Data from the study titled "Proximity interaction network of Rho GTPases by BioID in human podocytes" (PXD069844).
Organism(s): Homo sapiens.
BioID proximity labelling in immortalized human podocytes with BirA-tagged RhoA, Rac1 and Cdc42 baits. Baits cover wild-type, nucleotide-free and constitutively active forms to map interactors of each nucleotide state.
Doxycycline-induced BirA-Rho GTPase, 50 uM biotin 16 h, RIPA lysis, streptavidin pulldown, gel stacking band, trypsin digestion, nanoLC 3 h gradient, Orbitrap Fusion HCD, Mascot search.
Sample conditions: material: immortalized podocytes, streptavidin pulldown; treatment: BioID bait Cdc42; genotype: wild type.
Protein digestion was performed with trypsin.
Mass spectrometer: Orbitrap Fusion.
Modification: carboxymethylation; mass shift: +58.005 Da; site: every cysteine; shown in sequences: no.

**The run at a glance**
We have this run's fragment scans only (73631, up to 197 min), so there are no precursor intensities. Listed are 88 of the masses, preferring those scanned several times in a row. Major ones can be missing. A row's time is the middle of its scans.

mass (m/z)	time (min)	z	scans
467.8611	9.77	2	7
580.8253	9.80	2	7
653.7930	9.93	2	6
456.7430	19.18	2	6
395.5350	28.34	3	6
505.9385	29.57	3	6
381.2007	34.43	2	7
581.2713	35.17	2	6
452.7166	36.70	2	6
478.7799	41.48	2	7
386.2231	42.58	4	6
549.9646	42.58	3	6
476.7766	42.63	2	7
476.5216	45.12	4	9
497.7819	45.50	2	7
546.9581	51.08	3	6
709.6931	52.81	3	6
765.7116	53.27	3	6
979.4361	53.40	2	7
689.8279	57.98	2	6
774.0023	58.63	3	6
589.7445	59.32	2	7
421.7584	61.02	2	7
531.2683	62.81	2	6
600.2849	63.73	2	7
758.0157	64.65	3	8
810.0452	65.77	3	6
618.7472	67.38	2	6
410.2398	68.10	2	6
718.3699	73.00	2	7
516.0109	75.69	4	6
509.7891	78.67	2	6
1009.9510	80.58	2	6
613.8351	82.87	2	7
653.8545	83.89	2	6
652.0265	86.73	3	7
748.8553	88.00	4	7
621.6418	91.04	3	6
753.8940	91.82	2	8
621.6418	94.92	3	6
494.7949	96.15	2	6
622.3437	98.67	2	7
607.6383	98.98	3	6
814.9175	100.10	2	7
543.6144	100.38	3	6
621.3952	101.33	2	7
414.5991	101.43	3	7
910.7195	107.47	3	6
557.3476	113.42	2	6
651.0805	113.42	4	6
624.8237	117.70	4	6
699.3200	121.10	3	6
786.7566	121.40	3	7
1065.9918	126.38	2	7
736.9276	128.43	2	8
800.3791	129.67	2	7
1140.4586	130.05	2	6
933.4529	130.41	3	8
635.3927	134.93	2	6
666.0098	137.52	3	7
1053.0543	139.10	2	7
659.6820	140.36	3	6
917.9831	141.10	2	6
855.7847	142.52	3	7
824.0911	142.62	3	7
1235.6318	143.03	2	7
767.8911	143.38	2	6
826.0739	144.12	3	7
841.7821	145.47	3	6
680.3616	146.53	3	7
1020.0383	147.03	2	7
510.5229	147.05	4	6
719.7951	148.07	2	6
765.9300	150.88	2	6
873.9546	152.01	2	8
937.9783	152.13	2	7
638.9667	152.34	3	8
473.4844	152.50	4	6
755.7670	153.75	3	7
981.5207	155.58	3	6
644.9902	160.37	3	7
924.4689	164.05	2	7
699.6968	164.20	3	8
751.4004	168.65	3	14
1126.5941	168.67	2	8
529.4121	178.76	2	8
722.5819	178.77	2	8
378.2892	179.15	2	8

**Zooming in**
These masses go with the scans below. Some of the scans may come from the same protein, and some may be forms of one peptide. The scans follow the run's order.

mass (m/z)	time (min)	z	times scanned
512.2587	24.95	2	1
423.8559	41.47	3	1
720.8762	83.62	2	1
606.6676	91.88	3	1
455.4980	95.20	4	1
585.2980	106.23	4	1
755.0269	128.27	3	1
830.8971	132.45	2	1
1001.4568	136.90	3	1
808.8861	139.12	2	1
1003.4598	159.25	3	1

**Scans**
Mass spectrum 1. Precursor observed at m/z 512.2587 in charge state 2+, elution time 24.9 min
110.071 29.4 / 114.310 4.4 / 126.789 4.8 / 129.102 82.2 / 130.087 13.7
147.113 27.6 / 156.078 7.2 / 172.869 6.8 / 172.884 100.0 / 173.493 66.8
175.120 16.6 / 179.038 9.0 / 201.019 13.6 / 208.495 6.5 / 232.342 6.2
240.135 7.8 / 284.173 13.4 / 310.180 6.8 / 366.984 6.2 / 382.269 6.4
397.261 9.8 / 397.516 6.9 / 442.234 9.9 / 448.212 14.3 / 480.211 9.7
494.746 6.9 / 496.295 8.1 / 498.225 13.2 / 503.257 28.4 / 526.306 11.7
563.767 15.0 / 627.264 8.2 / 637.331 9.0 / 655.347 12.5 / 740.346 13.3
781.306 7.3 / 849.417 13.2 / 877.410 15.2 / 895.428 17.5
Assignment: (-17.03)-QEKEELHK (prob. 0.99)
From: Serine/threonine-protein kinase MRCK beta (CDC42BPB, Q9Y5S2)
Fragment matches:
| m/z | ion |
|---|---|
| 129.102 | y1-H2O+ |
| 110.071 | imm(H) |
| 503.257 | p-H2O++ |
| 147.113 | y1+ |
| 877.410 | b7+ |
| 130.087 | y1-NH3+ |
| 284.173 | y2+ |
| 740.346 | b6+ |
| 849.417 | a7+ |
| 498.225 | b4+ |
| 655.347 | y5+ |
| 526.306 | y4+ |
| 397.261 | y3+ |
| 480.211 | b4-H2O+ |
| 637.331 | y5-H2O+ |
| 627.264 | b5+ |

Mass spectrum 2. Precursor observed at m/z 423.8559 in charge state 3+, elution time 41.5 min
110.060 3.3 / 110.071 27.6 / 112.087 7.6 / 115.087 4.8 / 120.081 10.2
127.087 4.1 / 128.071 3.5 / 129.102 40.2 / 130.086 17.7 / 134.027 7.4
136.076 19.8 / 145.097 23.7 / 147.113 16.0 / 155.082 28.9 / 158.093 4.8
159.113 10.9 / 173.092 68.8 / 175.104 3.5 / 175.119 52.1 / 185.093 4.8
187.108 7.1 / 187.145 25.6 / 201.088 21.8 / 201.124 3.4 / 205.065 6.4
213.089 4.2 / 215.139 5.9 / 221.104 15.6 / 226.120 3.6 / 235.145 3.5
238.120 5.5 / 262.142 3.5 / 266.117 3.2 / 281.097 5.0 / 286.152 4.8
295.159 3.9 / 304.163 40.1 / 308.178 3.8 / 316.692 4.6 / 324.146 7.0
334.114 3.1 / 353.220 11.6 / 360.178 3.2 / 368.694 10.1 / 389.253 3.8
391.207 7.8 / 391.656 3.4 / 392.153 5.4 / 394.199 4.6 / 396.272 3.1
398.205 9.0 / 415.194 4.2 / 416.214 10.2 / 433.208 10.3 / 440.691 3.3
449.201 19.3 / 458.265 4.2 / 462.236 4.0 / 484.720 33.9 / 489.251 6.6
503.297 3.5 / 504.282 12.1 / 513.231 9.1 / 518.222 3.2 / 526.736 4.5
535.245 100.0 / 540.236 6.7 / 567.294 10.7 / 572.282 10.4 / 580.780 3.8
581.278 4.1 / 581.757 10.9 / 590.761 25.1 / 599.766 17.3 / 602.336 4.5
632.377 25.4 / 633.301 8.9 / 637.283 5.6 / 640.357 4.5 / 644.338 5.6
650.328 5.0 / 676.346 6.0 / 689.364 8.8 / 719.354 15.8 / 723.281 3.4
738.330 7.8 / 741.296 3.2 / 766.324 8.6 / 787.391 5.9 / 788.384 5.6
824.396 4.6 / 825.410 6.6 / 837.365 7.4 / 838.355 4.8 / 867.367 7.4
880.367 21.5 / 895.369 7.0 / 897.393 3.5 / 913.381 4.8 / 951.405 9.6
Assignment: AETACFREER (prob. 0.99)
From: Serine/threonine-protein kinase MRCK beta (CDC42BPB, Q9Y5S2) (or a close relative)
Fragment matches:
| m/z | ion |
|---|---|
| 535.245 | y8++ |
| 173.092 | a2+ |
| 175.119 | y1+ |
| 304.163 | y2+ |
| 484.720 | y7++ |
| 590.761 | y9-H2O++ |
| 201.088 | b2+ |
| 880.367 | y6-NH3+ |
| 449.201 | y6++ |
| 599.766 | y9++ |
| 719.354 | y5-NH3+ |
| 572.282 | y4-NH3+ |
| 433.208 | y3+ |
| 120.081 | imm(F) |
| 368.694 | y5++ |
| 951.405 | y7-NH3+ |
| 112.087 | imm(R-NH3) |
| 837.365 | b7+ |
| 158.093 | y1-NH3+ |
| 286.152 | y2-H2O+ |
| 526.736 | y8-NH3++ |
| 415.194 | y3-H2O+ |
| 295.159 | y4++ |
| 897.393 | y6+ |
| 440.691 | y6-NH3++ |
| 360.178 | y5-NH3++ |

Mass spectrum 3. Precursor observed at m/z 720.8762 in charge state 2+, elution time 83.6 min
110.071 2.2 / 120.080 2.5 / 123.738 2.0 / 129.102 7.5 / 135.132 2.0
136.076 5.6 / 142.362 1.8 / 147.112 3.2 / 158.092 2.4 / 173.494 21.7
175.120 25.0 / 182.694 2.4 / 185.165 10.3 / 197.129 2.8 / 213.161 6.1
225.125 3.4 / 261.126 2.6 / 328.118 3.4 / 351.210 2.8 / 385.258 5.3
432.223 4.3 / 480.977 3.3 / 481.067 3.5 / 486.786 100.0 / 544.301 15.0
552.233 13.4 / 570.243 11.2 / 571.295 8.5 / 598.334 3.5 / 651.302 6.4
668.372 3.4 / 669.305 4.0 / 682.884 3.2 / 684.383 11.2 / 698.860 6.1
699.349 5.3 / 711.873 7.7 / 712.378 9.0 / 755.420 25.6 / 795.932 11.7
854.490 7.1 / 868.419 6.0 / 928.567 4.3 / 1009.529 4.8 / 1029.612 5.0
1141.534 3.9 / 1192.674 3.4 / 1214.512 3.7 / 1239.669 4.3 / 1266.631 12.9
Assignment: (-17.03)-QLEDTVALRQER (prob. 0.99)
From: Serine/threonine-protein kinase MRCK beta (CDC42BPB, Q9Y5S2)
Fragment matches:
| m/z | ion |
|---|---|
| 486.786 | y8++ |
| 755.420 | y6-NH3+ |
| 175.120 | y1+ |
| 544.301 | y9++ |
| 552.233 | b5-H2O+ |
| 1266.631 | b11+ |
| 684.383 | y5-NH3+ |
| 570.243 | b5+ |
| 712.378 | p-H2O++ isotope |
| 571.295 | y4-NH3+ |
| 711.873 | p-H2O++ |
| 854.490 | y7-NH3+ |
| 651.302 | b6-H2O+ |
| 1009.529 | b9+ |
| 432.223 | y3+ |
| 669.305 | b6+ |
| 225.125 | b2+ |
| 197.129 | a2+ |
| 158.092 | y1-NH3+ |

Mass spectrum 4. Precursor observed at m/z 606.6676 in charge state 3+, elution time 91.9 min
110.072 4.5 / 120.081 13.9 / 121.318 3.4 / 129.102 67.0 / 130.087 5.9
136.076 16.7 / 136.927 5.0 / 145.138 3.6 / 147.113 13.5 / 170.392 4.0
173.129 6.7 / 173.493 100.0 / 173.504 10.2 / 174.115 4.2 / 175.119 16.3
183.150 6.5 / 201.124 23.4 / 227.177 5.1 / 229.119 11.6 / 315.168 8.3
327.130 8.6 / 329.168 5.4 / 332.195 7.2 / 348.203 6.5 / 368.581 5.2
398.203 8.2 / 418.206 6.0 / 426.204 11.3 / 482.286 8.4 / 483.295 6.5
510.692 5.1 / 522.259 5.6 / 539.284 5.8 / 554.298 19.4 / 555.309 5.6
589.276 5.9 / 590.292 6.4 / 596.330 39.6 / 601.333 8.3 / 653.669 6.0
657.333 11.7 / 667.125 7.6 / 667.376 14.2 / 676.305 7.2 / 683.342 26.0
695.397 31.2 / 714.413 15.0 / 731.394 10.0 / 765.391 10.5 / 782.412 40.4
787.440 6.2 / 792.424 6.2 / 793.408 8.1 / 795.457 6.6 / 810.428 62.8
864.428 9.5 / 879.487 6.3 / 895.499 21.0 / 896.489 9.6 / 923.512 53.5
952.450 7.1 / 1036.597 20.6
Assignment: DIKPDNVLLDVNGHIR (prob. 0.99)
From: Serine/threonine-protein kinase MRCK beta (CDC42BPB, Q9Y5S2)
Fragment matches:
| m/z | ion |
|---|---|
| 810.428 | y7+ |
| 923.512 | y8+ |
| 782.412 | b7+ |
| 596.330 | y5+ |
| 695.397 | y6+ |
| 683.342 | b6+ |
| 201.124 | a2+ |
| 895.499 | b8+ |
| 1036.597 | y9+ |
| 175.119 | y1+ |
| 229.119 | b2+ |
| 426.204 | int PDNV |
| 765.391 | b7-NH3+ |
| 731.394 | y13++ |
| 327.130 | int PDN |
| 482.286 | y4+ |
| 793.408 | y7-NH3+ |
| 795.457 | y14++ |
| 348.203 | y6++ |
| 792.424 | y7-H2O+ |
| 539.284 | int PDNVL |
| 227.177 | int LL |
| 110.072 | imm(H) |

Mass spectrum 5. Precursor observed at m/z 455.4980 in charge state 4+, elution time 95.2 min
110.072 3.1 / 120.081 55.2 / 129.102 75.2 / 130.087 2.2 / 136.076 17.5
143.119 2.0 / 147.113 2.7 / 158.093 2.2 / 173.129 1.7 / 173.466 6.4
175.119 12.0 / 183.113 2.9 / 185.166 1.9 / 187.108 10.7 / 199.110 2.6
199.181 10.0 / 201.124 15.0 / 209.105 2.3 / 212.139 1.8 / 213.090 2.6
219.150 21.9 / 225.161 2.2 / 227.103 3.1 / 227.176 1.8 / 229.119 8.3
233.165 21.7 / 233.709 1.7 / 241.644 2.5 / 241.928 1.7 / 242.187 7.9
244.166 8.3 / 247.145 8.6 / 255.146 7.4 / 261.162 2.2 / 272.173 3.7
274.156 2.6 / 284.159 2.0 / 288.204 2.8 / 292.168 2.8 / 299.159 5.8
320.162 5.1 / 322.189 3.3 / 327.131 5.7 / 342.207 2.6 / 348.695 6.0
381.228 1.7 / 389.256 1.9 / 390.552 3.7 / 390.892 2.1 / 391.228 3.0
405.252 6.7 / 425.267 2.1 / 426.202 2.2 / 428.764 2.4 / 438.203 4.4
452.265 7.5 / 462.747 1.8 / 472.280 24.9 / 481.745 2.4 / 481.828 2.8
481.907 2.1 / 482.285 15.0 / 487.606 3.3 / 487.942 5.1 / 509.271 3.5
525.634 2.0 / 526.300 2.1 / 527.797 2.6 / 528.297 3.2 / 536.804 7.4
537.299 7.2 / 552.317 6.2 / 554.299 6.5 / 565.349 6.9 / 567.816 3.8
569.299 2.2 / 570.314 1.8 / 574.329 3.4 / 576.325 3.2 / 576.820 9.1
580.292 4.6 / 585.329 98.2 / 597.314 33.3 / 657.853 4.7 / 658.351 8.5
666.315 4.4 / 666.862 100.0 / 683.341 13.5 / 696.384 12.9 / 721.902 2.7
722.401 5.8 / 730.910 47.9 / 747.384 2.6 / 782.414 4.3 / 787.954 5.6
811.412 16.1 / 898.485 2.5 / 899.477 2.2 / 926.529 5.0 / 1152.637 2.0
Compared with scan 4, this peptide measures about 0.98 Da heavier. Shared peaks include scan 4's b2+, b6+, b7+, y1+ and y4+. Shifted by that mass, divided by the ion's charge: scan 4's y5+ to 597.314, y6+ to 696.384, y6++ to 348.695, y7+ to 811.412.
Assignment: DIKPDNVLLDVN(+0.98)GHIR (prob. 0.99)
From: Serine/threonine-protein kinase MRCK beta (CDC42BPB, Q9Y5S2)
Fragment matches:
| m/z | ion |
|---|---|
| 597.314 | y5+ |
| 811.412 | y7+ |
| 201.124 | a2+ |
| 482.285 | y4+ |
| 683.341 | b6+ |
| 696.384 | y6+ |
| 175.119 | y1+ |
| 229.119 | b2+ |
| 348.695 | y6++ |
| 299.159 | y5++ |
| 580.292 | y5-NH3+ |
| 666.315 | b6-NH3+ |
| 782.414 | b7+ |
| 110.072 | imm(H) |
| 288.204 | y2+ |
| 241.644 | y4++ |
| 569.299 | b5+ |
| 158.093 | y1-NH3+ |
| 425.267 | y3+ |
| 462.747 | y8++ |

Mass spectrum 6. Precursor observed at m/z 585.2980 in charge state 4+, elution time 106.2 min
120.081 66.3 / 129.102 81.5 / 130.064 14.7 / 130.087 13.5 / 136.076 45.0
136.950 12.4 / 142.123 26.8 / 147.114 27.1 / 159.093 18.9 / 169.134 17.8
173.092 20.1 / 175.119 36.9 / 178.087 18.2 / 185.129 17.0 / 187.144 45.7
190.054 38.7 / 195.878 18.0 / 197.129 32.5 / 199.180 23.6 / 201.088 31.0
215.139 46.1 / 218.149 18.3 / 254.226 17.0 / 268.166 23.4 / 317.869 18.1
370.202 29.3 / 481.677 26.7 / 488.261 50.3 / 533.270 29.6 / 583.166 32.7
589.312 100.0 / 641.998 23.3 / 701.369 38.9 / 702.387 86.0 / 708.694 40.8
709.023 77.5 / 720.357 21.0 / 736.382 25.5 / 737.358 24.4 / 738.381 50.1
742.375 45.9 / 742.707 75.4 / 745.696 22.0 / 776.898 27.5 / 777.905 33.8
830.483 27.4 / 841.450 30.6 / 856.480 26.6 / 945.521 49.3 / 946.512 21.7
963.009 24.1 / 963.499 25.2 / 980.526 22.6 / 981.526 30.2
Assignment: LTAENEKLCSFVDKLTAQNR (prob. 0.99)
From: Serine/threonine-protein kinase MRCK beta (CDC42BPB, Q9Y5S2)
Fragment matches:
| m/z | ion |
|---|---|
| 589.312 | y5+ |
| 702.387 | y6+ |
| 709.023 | y18+++ isotope |
| 742.707 | y19+++ isotope |
| 120.081 | imm(F) |
| 488.261 | y4+ |
| 945.521 | y8+ |
| 215.139 | b2+ |
| 742.375 | y19+++ |
| 187.144 | a2+ |
| 708.694 | y18+++ |
| 175.119 | y1+ |
| 197.129 | b2-H2O+ |
| 776.898 | y13++ |
| 830.483 | y7+ |
| 268.166 | b3-H2O+ |
| 641.998 | y16+++ |
| 720.357 | y12++ |

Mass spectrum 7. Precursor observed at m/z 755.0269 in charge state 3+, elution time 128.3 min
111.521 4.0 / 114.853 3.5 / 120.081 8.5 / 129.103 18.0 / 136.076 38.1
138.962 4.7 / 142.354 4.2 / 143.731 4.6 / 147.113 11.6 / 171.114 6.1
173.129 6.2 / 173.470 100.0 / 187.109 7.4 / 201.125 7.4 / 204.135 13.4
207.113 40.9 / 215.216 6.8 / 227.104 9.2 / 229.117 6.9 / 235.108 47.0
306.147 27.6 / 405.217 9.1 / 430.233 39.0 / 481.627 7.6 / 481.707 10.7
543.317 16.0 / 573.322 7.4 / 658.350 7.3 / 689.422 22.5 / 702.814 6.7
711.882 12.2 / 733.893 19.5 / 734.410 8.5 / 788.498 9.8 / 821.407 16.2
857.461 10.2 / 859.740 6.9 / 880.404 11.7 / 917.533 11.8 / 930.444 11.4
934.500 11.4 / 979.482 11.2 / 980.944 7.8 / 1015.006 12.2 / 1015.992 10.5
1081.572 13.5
Assignment: AYAVVCDCKLFLYDLPEGK (prob. 0.99)
From: Serine/threonine-protein kinase MRCK beta (CDC42BPB, Q9Y5S2)
Fragment matches:
| m/z | ion |
|---|---|
| 235.108 | b2+ |
| 207.113 | a2+ |
| 430.233 | y4+ |
| 136.076 | imm(Y) |
| 306.147 | b3+ |
| 129.103 | y1-H2O+ |
| 821.407 | y7+ |
| 543.317 | y5+ |
| 1081.572 | y9+ |
| 204.135 | y2+ |
| 1015.006 | y17++ |
| 880.404 | y14++ |
| 147.113 | y1+ |
| 934.500 | y8+ |
| 979.482 | y16++ |
| 227.104 | int PE |
| 405.217 | b4+ |
| 120.081 | imm(F) |
| 187.109 | y2-NH3+ |
| 658.350 | y6+ |
| 171.114 | int AV |

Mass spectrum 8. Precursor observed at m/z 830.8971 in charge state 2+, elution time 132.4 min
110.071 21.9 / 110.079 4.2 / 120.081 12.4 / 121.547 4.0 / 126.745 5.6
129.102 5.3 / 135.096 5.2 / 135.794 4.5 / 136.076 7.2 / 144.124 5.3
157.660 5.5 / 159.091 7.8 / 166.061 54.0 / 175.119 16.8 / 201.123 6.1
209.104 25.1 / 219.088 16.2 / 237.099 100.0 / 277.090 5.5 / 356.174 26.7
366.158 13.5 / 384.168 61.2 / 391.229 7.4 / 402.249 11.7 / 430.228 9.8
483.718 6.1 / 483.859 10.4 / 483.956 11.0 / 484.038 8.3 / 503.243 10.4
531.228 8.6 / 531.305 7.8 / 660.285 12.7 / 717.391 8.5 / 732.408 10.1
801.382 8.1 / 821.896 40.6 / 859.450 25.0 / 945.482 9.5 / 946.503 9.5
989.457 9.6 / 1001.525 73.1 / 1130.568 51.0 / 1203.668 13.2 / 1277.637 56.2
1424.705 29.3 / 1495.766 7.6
Assignment: (+27.99)-HAFFEGLNWENIR (prob. 0.85)
From: Serine/threonine-protein kinase MRCK beta (CDC42BPB, Q9Y5S2)
Fragment matches:
| m/z | ion |
|---|---|
| 237.099 | b2+ |
| 1001.525 | y8+ |
| 384.168 | b3+ |
| 1277.637 | y10+ |
| 166.061 | b1+ |
| 1130.568 | y9+ |
| 821.896 | p-H2O++ |
| 1424.705 | y11+ |
| 356.174 | a3+ |
| 209.104 | a2+ |
| 110.071 | imm(H) |
| 175.119 | y1+ |
| 219.088 | b2-H2O+ |
| 366.158 | b3-H2O+ |
| 660.285 | b5+ |
| 120.081 | imm(F) |
| 402.249 | y3+ |
| 503.243 | a4+ |
| 531.228 | b4+ |
| 159.091 | imm(W) |
| 1495.766 | y12+ |

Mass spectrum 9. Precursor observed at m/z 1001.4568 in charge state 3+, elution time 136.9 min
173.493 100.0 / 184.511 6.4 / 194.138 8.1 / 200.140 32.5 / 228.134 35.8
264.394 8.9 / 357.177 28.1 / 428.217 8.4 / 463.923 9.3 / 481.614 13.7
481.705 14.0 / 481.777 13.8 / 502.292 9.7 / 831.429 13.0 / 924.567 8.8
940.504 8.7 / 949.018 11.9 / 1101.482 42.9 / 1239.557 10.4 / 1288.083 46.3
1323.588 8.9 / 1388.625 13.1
Assignment: NLEAPYIPDVSSPSDTSNFDVDDDVLR with a sodium ion in place of a proton (+21.982 Da) (unlocalised) (prob. 0.40)
From: Serine/threonine-protein kinase MRCK beta (CDC42BPB, Q9Y5S2), if the peptide is right
Fragment matches:
| m/z | ion |
|---|---|
| 1288.083 | y23++ |
| 1101.482 | y20++ |
| 228.134 | b2+ |
| 200.140 | a2+ |
| 357.177 | b3+ |
| 1388.625 | b13-NH3+ |
| 831.429 | y7+ |
| 1239.557 | y22++ |
| 502.292 | y4+ |
| 1323.588 | y24++ |
| 428.217 | b4+ |
| 194.138 | y3++ |

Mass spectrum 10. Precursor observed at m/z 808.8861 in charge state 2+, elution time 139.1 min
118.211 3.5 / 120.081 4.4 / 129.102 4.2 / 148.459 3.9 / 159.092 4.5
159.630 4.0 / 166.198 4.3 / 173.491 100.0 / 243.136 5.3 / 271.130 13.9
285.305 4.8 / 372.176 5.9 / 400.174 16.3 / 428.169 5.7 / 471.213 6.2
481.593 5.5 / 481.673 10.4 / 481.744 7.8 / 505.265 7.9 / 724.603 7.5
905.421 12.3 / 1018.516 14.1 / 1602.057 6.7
Assignment: (+27.99)-ELEAQLDDAVAEASK (prob. 0.40)
From: Serine/threonine-protein kinase MRCK beta (CDC42BPB, Q9Y5S2), if the peptide is right
Fragment matches:
| m/z | ion |
|---|---|
| 400.174 | b3+ |
| 1018.516 | y10+ |
| 271.130 | b2+ |
| 905.421 | y9+ |
| 505.265 | y5+ |
| 471.213 | b4+ |
| 372.176 | a3+ |
| 243.136 | a2+ |
| 129.102 | y1-H2O+ |

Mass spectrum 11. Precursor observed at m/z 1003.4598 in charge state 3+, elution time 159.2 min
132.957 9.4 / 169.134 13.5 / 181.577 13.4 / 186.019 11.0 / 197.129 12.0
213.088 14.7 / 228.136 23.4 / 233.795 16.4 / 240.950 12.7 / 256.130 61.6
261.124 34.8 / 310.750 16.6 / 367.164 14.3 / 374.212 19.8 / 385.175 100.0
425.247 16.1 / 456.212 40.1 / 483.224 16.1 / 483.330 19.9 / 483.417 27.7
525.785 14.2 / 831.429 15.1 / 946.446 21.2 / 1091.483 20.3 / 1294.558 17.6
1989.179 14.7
Assignment: (+27.99)-NLEAPYIPDVSSPSDTSNFDVDDDVLR (prob. 0.40)
From: Serine/threonine-protein kinase MRCK beta (CDC42BPB, Q9Y5S2), if the peptide is right
Fragment matches:
| m/z | ion |
|---|---|
| 385.175 | b3+ |
| 256.130 | b2+ |
| 456.212 | b4+ |
| 261.124 | int PY |
| 228.136 | a2+ |
| 946.446 | y8+ |
| 374.212 | int PYI |
| 831.429 | y7+ |
| 213.088 | int PD |
| 367.164 | b3-H2O+ |

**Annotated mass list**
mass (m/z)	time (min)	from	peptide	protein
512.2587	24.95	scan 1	(-17.03)-QEKEELHK	CDC42BPB
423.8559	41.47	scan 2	AETACFREER	CDC42BPB (or a close relative)
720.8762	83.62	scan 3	(-17.03)-QLEDTVALRQER	CDC42BPB
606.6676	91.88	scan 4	DIKPDNVLLDVNGHIR	CDC42BPB
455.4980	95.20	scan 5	DIKPDNVLLDVN(+0.98)GHIR	CDC42BPB
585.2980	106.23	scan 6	LTAENEKLCSFVDKLTAQNR	CDC42BPB
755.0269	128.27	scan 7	AYAVVCDCKLFLYDLPEGK	CDC42BPB
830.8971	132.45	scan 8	(+27.99)-HAFFEGLNWENIR	CDC42BPB
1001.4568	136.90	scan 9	NLEAPYIPDVSSPSDTSNFDVDDDVLR + a sodium ion in place of a proton (+21.982 Da) (site open) (only a guess)	CDC42BPB, if the peptide is right
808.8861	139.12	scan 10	(+27.99)-ELEAQLDDAVAEASK (only a guess)	CDC42BPB, if the peptide is right
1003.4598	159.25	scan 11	(+27.99)-NLEAPYIPDVSSPSDTSNFDVDDDVLR (only a guess)	CDC42BPB, if the peptide is right

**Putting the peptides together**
- Scans 1, 2, 3, 4, 5, 6, 7 and 8: 7 peptides of Serine/threonine-protein kinase MRCK beta (CDC42BPB, Q9Y5S2). These scans cover residues 116-125, 200-215, 339-351, 510-521, 540-547, 776-795 and 1117-1135 of its 1711 residues. 1 of the peptides could also come from a close relative. Scans 9, 10 and 11 may belong here too.